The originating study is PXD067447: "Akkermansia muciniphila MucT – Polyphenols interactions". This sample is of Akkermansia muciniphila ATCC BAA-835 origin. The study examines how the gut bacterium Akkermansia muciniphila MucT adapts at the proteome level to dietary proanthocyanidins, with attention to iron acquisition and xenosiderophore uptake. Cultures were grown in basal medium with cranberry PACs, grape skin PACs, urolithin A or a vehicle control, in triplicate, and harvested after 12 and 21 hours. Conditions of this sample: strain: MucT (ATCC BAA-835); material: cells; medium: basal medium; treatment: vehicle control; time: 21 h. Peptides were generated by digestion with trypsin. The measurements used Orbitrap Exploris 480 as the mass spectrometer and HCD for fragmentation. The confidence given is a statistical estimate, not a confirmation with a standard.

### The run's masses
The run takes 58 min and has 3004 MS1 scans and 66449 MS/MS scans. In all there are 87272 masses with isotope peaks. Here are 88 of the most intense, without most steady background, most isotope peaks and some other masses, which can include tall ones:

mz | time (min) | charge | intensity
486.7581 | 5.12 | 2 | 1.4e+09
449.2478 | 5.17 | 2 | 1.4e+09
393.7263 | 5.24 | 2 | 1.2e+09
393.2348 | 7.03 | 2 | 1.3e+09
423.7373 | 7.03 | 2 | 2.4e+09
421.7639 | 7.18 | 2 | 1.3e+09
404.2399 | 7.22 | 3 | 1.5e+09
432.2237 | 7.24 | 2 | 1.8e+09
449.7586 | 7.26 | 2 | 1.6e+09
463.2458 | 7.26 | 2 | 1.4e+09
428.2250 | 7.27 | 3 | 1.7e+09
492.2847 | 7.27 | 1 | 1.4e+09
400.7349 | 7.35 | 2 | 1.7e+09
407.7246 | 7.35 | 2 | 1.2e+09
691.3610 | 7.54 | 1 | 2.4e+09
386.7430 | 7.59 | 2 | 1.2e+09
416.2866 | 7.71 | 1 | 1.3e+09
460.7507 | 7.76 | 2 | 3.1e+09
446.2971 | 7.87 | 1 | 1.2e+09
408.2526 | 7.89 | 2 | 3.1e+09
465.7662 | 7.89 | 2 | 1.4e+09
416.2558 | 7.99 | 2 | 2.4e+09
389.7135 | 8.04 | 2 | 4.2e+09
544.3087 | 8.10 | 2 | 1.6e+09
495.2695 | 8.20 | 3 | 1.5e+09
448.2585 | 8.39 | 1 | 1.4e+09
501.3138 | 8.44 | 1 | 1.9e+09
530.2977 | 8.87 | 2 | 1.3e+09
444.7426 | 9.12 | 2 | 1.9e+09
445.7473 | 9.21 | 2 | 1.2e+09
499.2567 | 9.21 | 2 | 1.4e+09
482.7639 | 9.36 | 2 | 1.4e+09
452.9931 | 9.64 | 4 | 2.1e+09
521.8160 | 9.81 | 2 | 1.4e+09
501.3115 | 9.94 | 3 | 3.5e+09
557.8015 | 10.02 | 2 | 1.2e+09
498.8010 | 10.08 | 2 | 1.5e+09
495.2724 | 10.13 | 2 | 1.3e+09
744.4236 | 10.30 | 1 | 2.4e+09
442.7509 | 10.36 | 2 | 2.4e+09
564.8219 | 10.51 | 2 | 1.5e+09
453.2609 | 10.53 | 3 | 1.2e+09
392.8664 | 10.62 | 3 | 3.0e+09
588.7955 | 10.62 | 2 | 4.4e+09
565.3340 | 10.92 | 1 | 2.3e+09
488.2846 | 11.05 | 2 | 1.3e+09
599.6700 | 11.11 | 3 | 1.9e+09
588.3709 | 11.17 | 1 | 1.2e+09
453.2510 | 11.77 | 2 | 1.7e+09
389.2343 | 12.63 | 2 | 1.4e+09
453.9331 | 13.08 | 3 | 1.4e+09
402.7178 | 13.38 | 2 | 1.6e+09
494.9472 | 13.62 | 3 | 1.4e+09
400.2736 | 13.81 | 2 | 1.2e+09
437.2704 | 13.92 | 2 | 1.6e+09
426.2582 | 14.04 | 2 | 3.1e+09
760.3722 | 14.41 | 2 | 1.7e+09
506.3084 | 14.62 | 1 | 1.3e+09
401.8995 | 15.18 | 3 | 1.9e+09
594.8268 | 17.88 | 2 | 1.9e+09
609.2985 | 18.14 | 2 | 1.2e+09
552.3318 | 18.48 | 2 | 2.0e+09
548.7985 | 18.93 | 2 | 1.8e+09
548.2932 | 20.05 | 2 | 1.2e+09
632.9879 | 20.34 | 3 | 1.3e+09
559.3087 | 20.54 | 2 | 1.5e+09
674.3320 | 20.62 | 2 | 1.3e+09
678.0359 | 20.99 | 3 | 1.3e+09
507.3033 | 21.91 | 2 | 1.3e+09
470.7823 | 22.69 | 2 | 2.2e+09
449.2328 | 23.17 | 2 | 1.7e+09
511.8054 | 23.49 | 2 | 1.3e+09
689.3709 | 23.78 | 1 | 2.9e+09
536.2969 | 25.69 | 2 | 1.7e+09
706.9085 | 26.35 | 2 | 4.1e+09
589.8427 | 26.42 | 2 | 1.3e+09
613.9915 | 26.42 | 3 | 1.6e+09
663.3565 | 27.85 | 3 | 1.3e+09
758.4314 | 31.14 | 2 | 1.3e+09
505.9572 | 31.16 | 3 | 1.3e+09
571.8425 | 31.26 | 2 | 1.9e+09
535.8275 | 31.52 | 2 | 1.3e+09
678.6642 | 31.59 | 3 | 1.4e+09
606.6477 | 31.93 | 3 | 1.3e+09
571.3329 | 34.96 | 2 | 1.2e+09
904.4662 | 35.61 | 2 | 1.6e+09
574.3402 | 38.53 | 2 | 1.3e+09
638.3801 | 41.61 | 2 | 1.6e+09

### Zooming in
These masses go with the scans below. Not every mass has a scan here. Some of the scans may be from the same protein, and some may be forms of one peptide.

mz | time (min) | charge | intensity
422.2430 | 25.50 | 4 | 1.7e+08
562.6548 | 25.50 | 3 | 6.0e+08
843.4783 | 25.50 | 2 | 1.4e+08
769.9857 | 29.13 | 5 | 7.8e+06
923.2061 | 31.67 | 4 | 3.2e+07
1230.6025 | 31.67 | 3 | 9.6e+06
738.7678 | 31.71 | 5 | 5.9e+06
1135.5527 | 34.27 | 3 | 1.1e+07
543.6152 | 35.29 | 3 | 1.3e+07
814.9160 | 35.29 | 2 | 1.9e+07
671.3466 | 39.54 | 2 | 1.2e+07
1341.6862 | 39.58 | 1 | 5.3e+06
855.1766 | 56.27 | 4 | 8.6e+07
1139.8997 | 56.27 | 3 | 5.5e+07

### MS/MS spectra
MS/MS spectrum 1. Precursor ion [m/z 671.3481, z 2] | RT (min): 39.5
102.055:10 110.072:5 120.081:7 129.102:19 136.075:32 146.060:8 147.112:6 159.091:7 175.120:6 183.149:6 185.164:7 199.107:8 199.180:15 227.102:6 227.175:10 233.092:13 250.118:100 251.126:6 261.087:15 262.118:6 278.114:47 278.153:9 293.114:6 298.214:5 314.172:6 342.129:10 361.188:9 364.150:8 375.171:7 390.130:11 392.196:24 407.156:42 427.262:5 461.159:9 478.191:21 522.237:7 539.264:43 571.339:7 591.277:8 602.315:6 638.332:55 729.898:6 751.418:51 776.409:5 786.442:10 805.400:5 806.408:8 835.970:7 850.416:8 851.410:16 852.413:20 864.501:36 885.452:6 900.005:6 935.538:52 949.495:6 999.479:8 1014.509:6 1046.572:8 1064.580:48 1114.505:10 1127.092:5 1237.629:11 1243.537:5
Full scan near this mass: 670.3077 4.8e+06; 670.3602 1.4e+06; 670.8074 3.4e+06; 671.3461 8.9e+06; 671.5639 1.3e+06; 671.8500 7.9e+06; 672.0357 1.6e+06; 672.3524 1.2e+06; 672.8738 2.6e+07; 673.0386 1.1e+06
Fragment annotation: 147.112 -> y1, 278.153 -> y2, 392.196 -> y3, 539.264 -> y4, 638.332 -> y5, 751.418 -> y6, 864.501 -> y7, 935.538 -> y8, 1064.580 -> y9, 278.114 -> b2, 407.156 -> b3, 478.191 -> b4, 591.277 -> b5, 129.102 -> y1-H2O, 375.171 -> y3-NH3, 522.237 -> y4-NH3, 1046.572 -> y9-H2O, 261.087 -> b2-NH3, 390.130 -> b3-NH3, 250.118 -> a2, 199.180 -> internal LI-CO, 227.175 -> internal LI, 262.118 -> internal FN, 293.114 -> internal YE, 298.214 -> internal ALI, 314.172 -> internal EAL, 361.188 -> internal VFN, 364.150 -> internal YEA, 102.055 -> immonium E, 120.081 -> immonium F, 136.075 -> immonium Y
Call: NYEALIVFNMK
Estimated confidence: near certain
Protein: Small ribosomal subunit protein bS6 (rpsF, B2UL25)

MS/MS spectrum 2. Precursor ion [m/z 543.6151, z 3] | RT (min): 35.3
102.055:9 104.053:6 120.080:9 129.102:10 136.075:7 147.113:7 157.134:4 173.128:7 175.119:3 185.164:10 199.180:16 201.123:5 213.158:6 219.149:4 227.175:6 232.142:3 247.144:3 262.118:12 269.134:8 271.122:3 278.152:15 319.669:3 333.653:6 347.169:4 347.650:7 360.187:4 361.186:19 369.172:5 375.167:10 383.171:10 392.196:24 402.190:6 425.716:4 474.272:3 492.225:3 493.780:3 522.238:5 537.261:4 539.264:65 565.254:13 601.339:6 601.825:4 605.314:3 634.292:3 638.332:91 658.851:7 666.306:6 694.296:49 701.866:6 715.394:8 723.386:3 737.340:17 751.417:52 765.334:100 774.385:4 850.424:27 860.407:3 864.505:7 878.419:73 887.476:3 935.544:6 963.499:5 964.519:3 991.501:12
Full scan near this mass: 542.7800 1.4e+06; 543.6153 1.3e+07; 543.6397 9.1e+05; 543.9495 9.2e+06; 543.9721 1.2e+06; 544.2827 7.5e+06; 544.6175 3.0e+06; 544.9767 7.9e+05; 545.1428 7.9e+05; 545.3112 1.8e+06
Compared with scan 1, the neutral mass is about 287.14 Da heavier. The peaks in common include that scan's y1, y2, y3, y4, y5, y6, y7 and y8. Moved by the same mass: scan 1's b2 to 565.254 (b4 here), b3 to 694.296 (b5 here), b4 to 765.334 (b6 here), b5 to 878.419 (b7 here).
Fragment annotation: 147.113 -> y1, 278.152 -> y2, 392.196 -> y3, 539.264 -> y4, 638.332 -> y5, 319.669 -> y5 2+, 751.417 -> y6, 864.505 -> y7, 935.544 -> y8, 402.190 -> b3, 565.254 -> b4, 694.296 -> b5, 347.650 -> b5 2+, 765.334 -> b6, 383.171 -> b6 2+, 878.419 -> b7, 991.501 -> b8, 129.102 -> y1-H2O, 375.167 -> y3-NH3, 522.238 -> y4-NH3, 605.314 -> y10-H2O 2+, 271.122 -> b2-NH3, 860.407 -> b7-H2O, 537.261 -> a4, 666.306 -> a5, 737.340 -> a6, 850.424 -> a7, 185.164 -> internal IV-CO, 199.180 -> internal LI-CO, 213.158 -> internal IV, 219.149 -> internal VF-CO, 227.175 -> internal LI, 247.144 -> internal VF, 262.118 -> internal FN, 361.186 -> internal VFN, 474.272 -> internal IVFN, 492.225 -> internal VFNM, 102.055 -> immonium E, 104.053 -> immonium M, 120.080 -> immonium F, 136.075 -> immonium Y
Call: MRNYEALIVFNMK
Estimated confidence: near certain
Protein: Small ribosomal subunit protein bS6 (rpsF, B2UL25)

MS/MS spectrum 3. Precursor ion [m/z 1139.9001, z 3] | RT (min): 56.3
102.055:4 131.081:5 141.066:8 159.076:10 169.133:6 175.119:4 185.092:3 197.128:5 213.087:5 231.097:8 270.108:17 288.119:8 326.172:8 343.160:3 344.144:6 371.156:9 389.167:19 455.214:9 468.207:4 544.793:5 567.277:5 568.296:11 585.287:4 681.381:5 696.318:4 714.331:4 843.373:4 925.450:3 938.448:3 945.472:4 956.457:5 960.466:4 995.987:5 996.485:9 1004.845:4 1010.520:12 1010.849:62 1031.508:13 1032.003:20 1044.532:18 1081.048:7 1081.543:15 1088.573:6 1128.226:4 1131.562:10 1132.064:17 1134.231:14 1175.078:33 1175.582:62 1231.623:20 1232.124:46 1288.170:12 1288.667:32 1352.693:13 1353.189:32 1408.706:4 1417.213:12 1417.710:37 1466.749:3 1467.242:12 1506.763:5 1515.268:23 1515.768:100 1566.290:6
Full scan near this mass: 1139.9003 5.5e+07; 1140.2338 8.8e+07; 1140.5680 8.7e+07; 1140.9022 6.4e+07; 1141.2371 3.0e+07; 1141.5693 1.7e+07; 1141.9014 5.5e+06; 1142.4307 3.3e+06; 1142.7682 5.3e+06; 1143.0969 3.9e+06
Fragment annotation: 175.119 -> y1, 1088.573 -> y10, 544.793 -> y10 2+, 960.466 -> y18 2+, 995.987 -> y19 2+, 1031.508 -> y20 2+, 1081.048 -> y21 2+, 1131.562 -> y22 2+, 1175.078 -> y23 2+, 1231.623 -> y24 2+, 1288.170 -> y25 2+, 1352.693 -> y26 2+, 1417.213 -> y27 2+, 1466.749 -> y28 2+, 1515.268 -> y29 2+, 159.076 -> b2, 288.119 -> b3, 389.167 -> b4, 585.287 -> b6, 714.331 -> b7, 843.373 -> b8, 956.457 -> b9, 1408.706 -> y27-NH3 2+, 1506.763 -> y29-NH3 2+, 141.066 -> b2-H2O, 270.108 -> b3-H2O, 371.156 -> b4-H2O, 468.207 -> b5-H2O, 567.277 -> b6-H2O, 696.318 -> b7-H2O, 938.448 -> b9-H2O, 131.081 -> a2, 1134.231 -> p-NH3 3+, 326.172 -> internal PVE, 455.214 -> internal PVEE, 568.296 -> internal PVEEL, 681.381 -> internal PVEELI, 102.055 -> immonium E, 996.485 -> y19 2+ isotope, 1032.003 -> y20 2+ isotope, 1081.543 -> y21 2+ isotope, 1132.064 -> y22 2+ isotope, 1175.582 -> y23 2+ isotope, 1232.124 -> y24 2+ isotope, 1288.667 -> y25 2+ isotope, 1353.189 -> y26 2+ isotope, 1417.710 -> y27 2+ isotope
Call: GTETPVEELISTVAAAMKEEGADITATENAGRR
Estimated confidence: near certain
Protein: Small ribosomal subunit protein bS6 (rpsF, B2UL25)

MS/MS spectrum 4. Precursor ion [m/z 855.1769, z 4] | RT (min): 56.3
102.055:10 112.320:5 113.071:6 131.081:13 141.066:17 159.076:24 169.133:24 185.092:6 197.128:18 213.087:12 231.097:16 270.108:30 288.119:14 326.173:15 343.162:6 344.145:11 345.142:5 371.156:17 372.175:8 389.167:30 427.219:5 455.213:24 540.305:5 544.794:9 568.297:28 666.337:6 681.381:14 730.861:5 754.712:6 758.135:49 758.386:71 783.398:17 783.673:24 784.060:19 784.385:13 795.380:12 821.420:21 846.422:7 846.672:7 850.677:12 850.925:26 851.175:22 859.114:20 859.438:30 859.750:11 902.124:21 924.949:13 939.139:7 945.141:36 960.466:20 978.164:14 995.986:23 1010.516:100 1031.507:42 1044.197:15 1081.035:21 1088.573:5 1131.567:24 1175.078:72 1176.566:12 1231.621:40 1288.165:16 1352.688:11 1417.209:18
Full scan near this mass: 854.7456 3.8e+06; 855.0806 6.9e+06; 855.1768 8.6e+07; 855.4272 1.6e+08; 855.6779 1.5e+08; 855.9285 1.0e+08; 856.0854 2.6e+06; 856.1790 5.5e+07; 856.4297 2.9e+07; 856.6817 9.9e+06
The same neutral mass as scan 3, in a different charge state and at about the same time. Recurring here: that scan's y20 2+, y21 2+, y22 2+, y23 2+, y24 2+, y25 2+, y26 2+ and y27 2+.
Fragment annotation: 1088.573 -> y10, 544.794 -> y10 2+, 666.337 -> y13 2+, 730.861 -> y14 2+, 795.380 -> y15 2+, 859.438 -> y16 2+, 924.949 -> y17 2+, 960.466 -> y18 2+, 995.986 -> y19 2+, 1031.507 -> y20 2+, 1081.035 -> y21 2+, 1131.567 -> y22 2+, 754.712 -> y22 3+, 1175.078 -> y23 2+, 1231.621 -> y24 2+, 821.420 -> y24 3+, 1288.165 -> y25 2+, 859.114 -> y25 3+, 1352.688 -> y26 2+, 902.124 -> y26 3+, 1417.209 -> y27 2+, 945.141 -> y27 3+, 978.164 -> y28 3+, 1010.516 -> y29 3+, 1044.197 -> y30 3+, 783.398 -> y30 4+, 159.076 -> b2, 288.119 -> b3, 389.167 -> b4, 141.066 -> b2-H2O, 270.108 -> b3-H2O, 371.156 -> b4-H2O, 131.081 -> a2, 850.677 -> p-H2O 4+, 850.925 -> p-NH3 4+, 169.133 -> internal PV-CO, 197.128 -> internal PV, 213.087 -> internal TE-H2O, 231.097 -> internal TE, 326.173 -> internal PVE, 345.142 -> internal TEN, 372.175 -> internal EEL, 427.219 -> internal ETPV, 455.213 -> internal PVEE, 568.297 -> internal PVEEL, 681.381 -> internal PVEELI, 102.055 -> immonium E, 851.175 -> p-NH3 4+ isotope
Call: GTETPVEELISTVAAAMKEEGADITATENAGRR
Estimated confidence: near certain
Protein: Small ribosomal subunit protein bS6 (rpsF, B2UL25)

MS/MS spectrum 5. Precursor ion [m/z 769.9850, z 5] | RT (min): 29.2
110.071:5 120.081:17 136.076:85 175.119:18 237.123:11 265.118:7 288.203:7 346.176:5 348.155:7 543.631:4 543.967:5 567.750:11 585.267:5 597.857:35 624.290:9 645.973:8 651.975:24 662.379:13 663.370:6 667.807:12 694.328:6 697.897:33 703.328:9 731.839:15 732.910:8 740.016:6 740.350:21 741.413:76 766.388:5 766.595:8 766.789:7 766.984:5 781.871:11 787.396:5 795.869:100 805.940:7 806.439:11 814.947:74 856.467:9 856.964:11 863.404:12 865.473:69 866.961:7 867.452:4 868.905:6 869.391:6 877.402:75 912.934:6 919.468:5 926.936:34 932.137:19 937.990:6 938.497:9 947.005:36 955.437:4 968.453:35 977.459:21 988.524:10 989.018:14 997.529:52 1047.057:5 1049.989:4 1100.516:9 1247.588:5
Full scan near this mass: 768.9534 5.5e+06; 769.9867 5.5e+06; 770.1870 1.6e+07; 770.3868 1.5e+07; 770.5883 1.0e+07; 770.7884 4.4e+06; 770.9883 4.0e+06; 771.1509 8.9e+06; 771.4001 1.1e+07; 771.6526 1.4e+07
Fragment annotation: 175.119 -> y1, 597.857 -> y10 2+, 662.379 -> y11 2+, 697.897 -> y12 2+, 741.413 -> y13 2+, 814.947 -> y14 2+, 543.631 -> y14 3+, 865.473 -> y15 2+, 947.005 -> y16 2+, 997.529 -> y17 2+, 1047.057 -> y18 2+, 567.750 -> b9 2+, 1247.588 -> b10, 624.290 -> b10 2+, 667.807 -> b11 2+, 703.328 -> b12 2+, 731.839 -> b13 2+, 795.869 -> b14 2+, 877.402 -> b15 2+, 585.267 -> b15 3+, 926.936 -> b16 2+, 977.459 -> b17 2+, 651.975 -> b17 3+, 740.016 -> b19 3+, 805.940 -> y14-H2O 2+, 806.439 -> y14-NH3 2+, 856.467 -> y15-H2O 2+, 856.964 -> y15-NH3 2+, 937.990 -> y16-H2O 2+, 938.497 -> y16-NH3 2+, 989.018 -> y17-NH3 2+, 694.328 -> b12-H2O 2+, 968.453 -> b17-H2O 2+, 1049.989 -> b18-H2O 2+, 1100.516 -> b19-H2O 2+, 766.388 -> p-H2O 5+, 237.123 -> internal TY-CO, 265.118 -> internal TY, 348.155 -> internal EFA, 110.071 -> immonium H, 120.081 -> immonium F, 136.076 -> immonium Y, 543.967 -> y14 3+ isotope, 766.595 -> p-H2O 5+ isotope, 766.789 -> p-H2O 5+ 2nd isotope, 766.984 -> p-H2O 5+ 3rd isotope
Call: REFAYESNHLSAGQYVTYTFSAEPSAIRPIRER
Estimated confidence: near certain
Protein: Small ribosomal subunit protein bS6 (rpsF, B2UL25)

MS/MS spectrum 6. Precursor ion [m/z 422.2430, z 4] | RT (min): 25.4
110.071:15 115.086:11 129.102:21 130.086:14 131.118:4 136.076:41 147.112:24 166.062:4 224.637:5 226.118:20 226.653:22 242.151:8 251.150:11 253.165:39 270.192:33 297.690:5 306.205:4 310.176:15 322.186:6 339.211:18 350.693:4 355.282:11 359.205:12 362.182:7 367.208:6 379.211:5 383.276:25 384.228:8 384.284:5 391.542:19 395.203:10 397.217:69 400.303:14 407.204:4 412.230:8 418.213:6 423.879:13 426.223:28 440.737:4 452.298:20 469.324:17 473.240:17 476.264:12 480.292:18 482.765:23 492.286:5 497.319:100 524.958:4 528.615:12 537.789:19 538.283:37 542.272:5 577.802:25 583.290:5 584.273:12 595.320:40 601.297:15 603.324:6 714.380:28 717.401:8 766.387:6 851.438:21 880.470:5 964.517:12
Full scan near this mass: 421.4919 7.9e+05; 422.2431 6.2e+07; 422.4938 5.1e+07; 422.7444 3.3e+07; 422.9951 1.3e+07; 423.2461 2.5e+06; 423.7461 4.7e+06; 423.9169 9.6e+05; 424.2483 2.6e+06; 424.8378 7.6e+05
Fragment annotation: 147.112 -> y1, 310.176 -> y2, 473.240 -> y3, 601.297 -> y4, 714.380 -> y5, 851.438 -> y6, 426.223 -> y6 2+, 964.517 -> y7, 482.765 -> y7 2+, 595.320 -> y9 2+, 397.217 -> y9 3+, 524.958 -> y12 3+, 270.192 -> b2, 383.276 -> b3, 497.319 -> b4, 297.690 -> b5 2+, 129.102 -> y1-H2O, 130.086 -> y1-NH3, 583.290 -> y4-H2O, 584.273 -> y4-NH3, 538.283 -> y8-NH3 2+, 253.165 -> b2-NH3, 480.292 -> b4-NH3, 355.282 -> a3, 469.324 -> a4, 226.118 -> internal PQ, 242.151 -> internal QI, 251.150 -> internal IH, 379.211 -> internal QIH, 476.264 -> internal PQIH, 542.272 -> internal HLQY, 717.401 -> internal PQIHLQ, 110.071 -> immonium H, 136.076 -> immonium Y
Call: LRLNPQIHLQYYK
Estimated confidence: near certain
Protein: Small ribosomal subunit protein bS6 (rpsF, B2UL25)

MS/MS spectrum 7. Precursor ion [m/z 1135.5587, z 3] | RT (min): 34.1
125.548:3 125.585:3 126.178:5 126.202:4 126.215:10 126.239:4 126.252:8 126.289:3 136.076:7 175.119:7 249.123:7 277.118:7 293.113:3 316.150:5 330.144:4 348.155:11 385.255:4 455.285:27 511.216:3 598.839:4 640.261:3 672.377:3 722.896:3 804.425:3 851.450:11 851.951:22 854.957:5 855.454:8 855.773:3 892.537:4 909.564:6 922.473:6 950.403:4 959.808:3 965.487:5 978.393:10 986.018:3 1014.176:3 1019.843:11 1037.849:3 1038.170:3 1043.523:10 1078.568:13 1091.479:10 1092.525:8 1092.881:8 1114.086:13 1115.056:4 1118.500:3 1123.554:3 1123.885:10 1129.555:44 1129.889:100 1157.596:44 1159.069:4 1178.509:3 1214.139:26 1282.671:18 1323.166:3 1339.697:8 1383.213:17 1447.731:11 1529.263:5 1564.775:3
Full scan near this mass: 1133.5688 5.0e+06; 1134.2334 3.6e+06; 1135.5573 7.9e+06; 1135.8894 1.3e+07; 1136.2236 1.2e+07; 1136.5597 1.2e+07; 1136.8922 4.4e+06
Fragment annotation: 175.119 -> y1, 385.255 -> y3, 909.564 -> y8, 455.285 -> y8 2+, 598.839 -> y11 2+, 672.377 -> y12 2+, 722.896 -> y13 2+, 804.425 -> y14 2+, 854.957 -> y15 2+, 986.018 -> y17 2+, 1078.568 -> y19 2+, 1114.086 -> y20 2+, 1157.596 -> y21 2+, 1214.139 -> y22 2+, 1282.671 -> y23 2+, 1339.697 -> y24 2+, 1383.213 -> y25 2+, 1447.731 -> y26 2+, 1529.263 -> y27 2+, 1019.843 -> y27 3+, 1564.775 -> y28 2+, 1043.523 -> y28 3+, 277.118 -> b2, 348.155 -> b3, 511.216 -> b4, 640.261 -> b5, 978.393 -> b8, 1091.479 -> b9, 1178.509 -> b10, 892.537 -> y8-NH3, 330.144 -> b3-H2O, 249.123 -> a2, 950.403 -> a8, 1129.555 -> p-H2O 3+, 1129.889 -> p-NH3 3+, 293.113 -> internal YE, 136.076 -> immonium Y, 855.454 -> y15 2+ isotope
Call: EFAYESNHLSAGQYVTYTFSAEPSAIRPIR
Estimated confidence: near certain
Protein: Small ribosomal subunit protein bS6 (rpsF, B2UL25)

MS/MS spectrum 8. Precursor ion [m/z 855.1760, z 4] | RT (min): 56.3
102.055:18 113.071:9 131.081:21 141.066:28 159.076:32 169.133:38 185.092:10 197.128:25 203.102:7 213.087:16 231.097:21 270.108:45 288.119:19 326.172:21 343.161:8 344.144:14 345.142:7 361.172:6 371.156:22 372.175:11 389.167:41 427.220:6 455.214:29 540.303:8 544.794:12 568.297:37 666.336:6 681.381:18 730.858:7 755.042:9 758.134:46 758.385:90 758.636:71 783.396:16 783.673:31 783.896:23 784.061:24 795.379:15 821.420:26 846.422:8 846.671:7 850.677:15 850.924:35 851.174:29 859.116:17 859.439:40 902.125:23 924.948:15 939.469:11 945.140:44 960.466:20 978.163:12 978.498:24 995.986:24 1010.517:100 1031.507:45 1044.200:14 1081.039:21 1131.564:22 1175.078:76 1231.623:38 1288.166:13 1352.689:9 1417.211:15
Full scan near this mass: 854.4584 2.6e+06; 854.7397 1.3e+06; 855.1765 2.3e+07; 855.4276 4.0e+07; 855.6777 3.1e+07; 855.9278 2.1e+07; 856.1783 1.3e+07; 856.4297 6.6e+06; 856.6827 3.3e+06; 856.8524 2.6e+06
The same neutral mass as scan 3, at another charge and at about the same time. The peaks in common include scan 3's y20 2+, y21 2+, y22 2+, y23 2+, y24 2+, y25 2+, y26 2+ and y27 2+.
Fragment annotation: 544.794 -> y10 2+, 666.336 -> y13 2+, 730.858 -> y14 2+, 795.379 -> y15 2+, 859.439 -> y16 2+, 924.948 -> y17 2+, 960.466 -> y18 2+, 995.986 -> y19 2+, 1031.507 -> y20 2+, 1081.039 -> y21 2+, 1131.564 -> y22 2+, 1175.078 -> y23 2+, 1231.623 -> y24 2+, 821.420 -> y24 3+, 1288.166 -> y25 2+, 859.116 -> y25 3+, 1352.689 -> y26 2+, 902.125 -> y26 3+, 1417.211 -> y27 2+, 945.140 -> y27 3+, 978.163 -> y28 3+, 1010.517 -> y29 3+, 1044.200 -> y30 3+, 783.396 -> y30 4+, 159.076 -> b2, 288.119 -> b3, 389.167 -> b4, 141.066 -> b2-H2O, 270.108 -> b3-H2O, 371.156 -> b4-H2O, 131.081 -> a2, 361.172 -> a4, 850.677 -> p-H2O 4+, 850.924 -> p-NH3 4+, 169.133 -> internal PV-CO, 197.128 -> internal PV, 203.102 -> internal TE-CO, 213.087 -> internal TE-H2O, 231.097 -> internal TE, 326.172 -> internal PVE, 345.142 -> internal TEN, 372.175 -> internal EEL, 427.220 -> internal ETPV, 455.214 -> internal PVEE, 568.297 -> internal PVEEL, 681.381 -> internal PVEELI, 102.055 -> immonium E, 851.174 -> p-NH3 4+ isotope, 978.498 -> y28 3+ isotope
Call: GTETPVEELISTVAAAMKEEGADITATENAGRR
Estimated confidence: near certain
Protein: Small ribosomal subunit protein bS6 (rpsF, B2UL25)

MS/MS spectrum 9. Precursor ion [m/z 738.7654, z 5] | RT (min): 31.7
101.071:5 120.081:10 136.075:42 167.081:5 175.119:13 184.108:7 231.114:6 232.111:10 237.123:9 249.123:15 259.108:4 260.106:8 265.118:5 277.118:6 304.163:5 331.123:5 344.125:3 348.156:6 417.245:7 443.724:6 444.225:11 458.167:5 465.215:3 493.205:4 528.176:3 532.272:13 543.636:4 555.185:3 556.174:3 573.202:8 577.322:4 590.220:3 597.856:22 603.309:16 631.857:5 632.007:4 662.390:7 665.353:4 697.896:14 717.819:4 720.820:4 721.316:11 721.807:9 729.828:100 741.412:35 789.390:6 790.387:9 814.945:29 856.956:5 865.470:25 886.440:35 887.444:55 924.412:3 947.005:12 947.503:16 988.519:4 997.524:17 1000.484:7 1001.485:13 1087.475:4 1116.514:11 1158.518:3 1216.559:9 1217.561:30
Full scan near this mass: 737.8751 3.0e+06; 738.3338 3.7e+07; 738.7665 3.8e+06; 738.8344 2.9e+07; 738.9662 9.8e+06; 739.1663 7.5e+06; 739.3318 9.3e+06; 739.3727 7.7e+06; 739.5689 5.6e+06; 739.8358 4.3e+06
Relative to scan 5, the neutral mass is about 156.10 Da lighter. The peaks in common include scan 5's y10 2+, y12 2+, y13 2+, y14 2+, y14 3+, y15 2+, y16 2+ and y17 2+. Moved by the same mass, divided by the ion's charge: scan 5's b14 2+ to 717.819 (b13 2+ here).
Fragment annotation: 175.119 -> y1, 304.163 -> y2, 597.856 -> y10 2+, 697.896 -> y12 2+, 741.412 -> y13 2+, 814.945 -> y14 2+, 543.636 -> y14 3+, 865.470 -> y15 2+, 577.322 -> y15 3+, 947.005 -> y16 2+, 997.524 -> y17 2+, 665.353 -> y17 3+, 277.118 -> b2, 348.156 -> b3, 717.819 -> b13 2+, 856.956 -> y15-NH3 2+, 259.108 -> b2-H2O, 493.205 -> b4-H2O, 249.123 -> a2, 331.123 -> internal ESN, 101.071 -> immonium Q, 120.081 -> immonium F, 136.075 -> immonium Y, 947.503 -> y16 2+ isotope
Call: EFAYESNHLSAGQYVTYTFSAEPSAIRPIRER
Estimated confidence: very likely
Protein: Small ribosomal subunit protein bS6 (rpsF, B2UL25)
Looks chimeric with: QMTDNPWADIER, charge 2, m/z 738.33; its peaks: 260.106 -> b2, 417.245 -> y3, 532.272 -> y4, 590.220 -> b5, 603.309 -> y5, 789.390 -> y6, 886.440 -> y7, 1000.484 -> y8, 1216.559 -> y10

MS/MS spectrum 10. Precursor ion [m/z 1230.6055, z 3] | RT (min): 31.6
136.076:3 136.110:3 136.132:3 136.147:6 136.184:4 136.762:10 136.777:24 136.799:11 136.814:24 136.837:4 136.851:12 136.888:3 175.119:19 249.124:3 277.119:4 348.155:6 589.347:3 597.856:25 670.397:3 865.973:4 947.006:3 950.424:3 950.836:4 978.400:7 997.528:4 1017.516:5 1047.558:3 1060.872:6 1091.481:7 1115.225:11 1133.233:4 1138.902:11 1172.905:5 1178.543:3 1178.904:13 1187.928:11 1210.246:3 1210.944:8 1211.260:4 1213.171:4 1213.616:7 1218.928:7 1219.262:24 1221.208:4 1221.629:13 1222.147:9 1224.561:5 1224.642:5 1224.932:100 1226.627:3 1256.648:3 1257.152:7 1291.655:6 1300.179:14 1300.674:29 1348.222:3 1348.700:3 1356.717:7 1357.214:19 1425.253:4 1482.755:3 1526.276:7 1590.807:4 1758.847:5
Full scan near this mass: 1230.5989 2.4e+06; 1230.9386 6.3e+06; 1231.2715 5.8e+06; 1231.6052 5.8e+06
The same neutral mass as scan 9, in a different charge state and at about the same time. Recurring here: that scan's b2, b3, y1, y10 2+, y16 2+ and y17 2+.
Fragment annotation: 175.119 -> y1, 670.397 -> y5, 597.856 -> y10 2+, 947.006 -> y16 2+, 997.528 -> y17 2+, 1256.648 -> y22 2+, 1300.179 -> y23 2+, 1356.717 -> y24 2+, 1425.253 -> y25 2+, 277.119 -> b2, 348.155 -> b3, 978.400 -> b8, 1091.481 -> b9, 589.347 -> y10-NH3 2+, 1291.655 -> y23-NH3 2+, 1348.222 -> y24-NH3 2+, 249.124 -> a2, 1224.932 -> p-NH3 3+, 136.076 -> immonium Y, 1257.152 -> y22 2+ isotope, 1300.674 -> y23 2+ isotope, 1357.214 -> y24 2+ isotope
Call: EFAYESNHLSAGQYVTYTFSAEPSAIRPIRER
Estimated confidence: very likely
Protein: Small ribosomal subunit protein bS6 (rpsF, B2UL25)

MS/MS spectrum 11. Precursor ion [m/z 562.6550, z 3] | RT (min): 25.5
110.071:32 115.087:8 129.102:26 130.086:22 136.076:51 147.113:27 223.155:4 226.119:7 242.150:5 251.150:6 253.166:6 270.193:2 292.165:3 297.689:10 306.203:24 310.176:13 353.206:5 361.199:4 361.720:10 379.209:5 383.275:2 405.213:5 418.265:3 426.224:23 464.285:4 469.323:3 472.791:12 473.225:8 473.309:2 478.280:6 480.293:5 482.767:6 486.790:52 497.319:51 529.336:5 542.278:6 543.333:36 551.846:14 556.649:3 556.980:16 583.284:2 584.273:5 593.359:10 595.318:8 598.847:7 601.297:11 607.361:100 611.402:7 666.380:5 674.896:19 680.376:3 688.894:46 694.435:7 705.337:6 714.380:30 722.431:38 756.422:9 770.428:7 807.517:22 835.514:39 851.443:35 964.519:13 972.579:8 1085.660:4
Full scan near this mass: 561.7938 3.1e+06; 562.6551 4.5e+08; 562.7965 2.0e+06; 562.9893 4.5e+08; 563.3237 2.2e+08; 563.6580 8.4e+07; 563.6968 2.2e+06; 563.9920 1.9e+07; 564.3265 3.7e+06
Same neutral mass as scan 6, in a different charge state and at about the same time. Recurring here: scan 6's y2, y4, y5, y6, y6 2+, y7, y7 2+ and y9 2+.
Fragment annotation: 147.113 -> y1, 310.176 -> y2, 601.297 -> y4, 714.380 -> y5, 851.443 -> y6, 426.224 -> y6 2+, 964.519 -> y7, 482.767 -> y7 2+, 595.318 -> y9 2+, 270.193 -> b2, 383.275 -> b3, 497.319 -> b4, 297.689 -> b5 2+, 722.431 -> b6, 361.720 -> b6 2+, 835.514 -> b7, 418.265 -> b7 2+, 972.579 -> b8, 486.790 -> b8 2+, 1085.660 -> b9, 543.333 -> b9 2+, 607.361 -> b10 2+, 688.894 -> b11 2+, 770.428 -> b12 2+, 129.102 -> y1-H2O, 130.086 -> y1-NH3, 292.165 -> y2-H2O, 583.284 -> y4-H2O, 584.273 -> y4-NH3, 253.166 -> b2-NH3, 480.293 -> b4-NH3, 353.206 -> b6-NH3 2+, 478.280 -> b8-NH3 2+, 598.847 -> b10-NH3 2+, 680.376 -> b11-NH3 2+, 469.323 -> a4, 694.435 -> a6, 807.517 -> a7, 556.649 -> p-H2O 3+, 556.980 -> p-NH3 3+, 223.155 -> internal IH-CO, 226.119 -> internal PQ, 242.150 -> internal QI, 251.150 -> internal IH, 379.209 -> internal QIH, 405.213 -> internal LQY, 110.071 -> immonium H, 136.076 -> immonium Y
Call: LRLNPQIHLQYYK
Estimated confidence: near certain
Protein: Small ribosomal subunit protein bS6 (rpsF, B2UL25)

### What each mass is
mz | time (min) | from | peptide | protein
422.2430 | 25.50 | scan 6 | LRLNPQIHLQYYK | rpsF
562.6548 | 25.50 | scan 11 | LRLNPQIHLQYYK | rpsF
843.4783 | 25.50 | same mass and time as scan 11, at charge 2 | LRLNPQIHLQYYK | rpsF
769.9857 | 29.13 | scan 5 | REFAYESNHLSAGQYVTYTFSAEPSAIRPIRER | rpsF
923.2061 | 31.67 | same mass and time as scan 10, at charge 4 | EFAYESNHLSAGQYVTYTFSAEPSAIRPIRER | rpsF
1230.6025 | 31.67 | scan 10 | EFAYESNHLSAGQYVTYTFSAEPSAIRPIRER | rpsF
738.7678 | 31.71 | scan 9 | EFAYESNHLSAGQYVTYTFSAEPSAIRPIRER | rpsF
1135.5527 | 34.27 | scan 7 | EFAYESNHLSAGQYVTYTFSAEPSAIRPIR | rpsF
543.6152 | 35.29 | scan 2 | MRNYEALIVFNMK | rpsF
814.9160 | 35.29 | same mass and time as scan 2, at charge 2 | MRNYEALIVFNMK | rpsF
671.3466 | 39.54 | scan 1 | NYEALIVFNMK | rpsF
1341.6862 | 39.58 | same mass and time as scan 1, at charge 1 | NYEALIVFNMK | rpsF
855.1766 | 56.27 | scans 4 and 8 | GTETPVEELISTVAAAMKEEGADITATENAGRR | rpsF
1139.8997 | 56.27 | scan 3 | GTETPVEELISTVAAAMKEEGADITATENAGRR | rpsF

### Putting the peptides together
- Scans 1, 2, 3, 4, 5, 6, 7, 8, 9, 10 and 11: 7 peptides of Small ribosomal subunit protein bS6 (rpsF, B2UL25). These scans cover residues 1-91 of its 94 residues.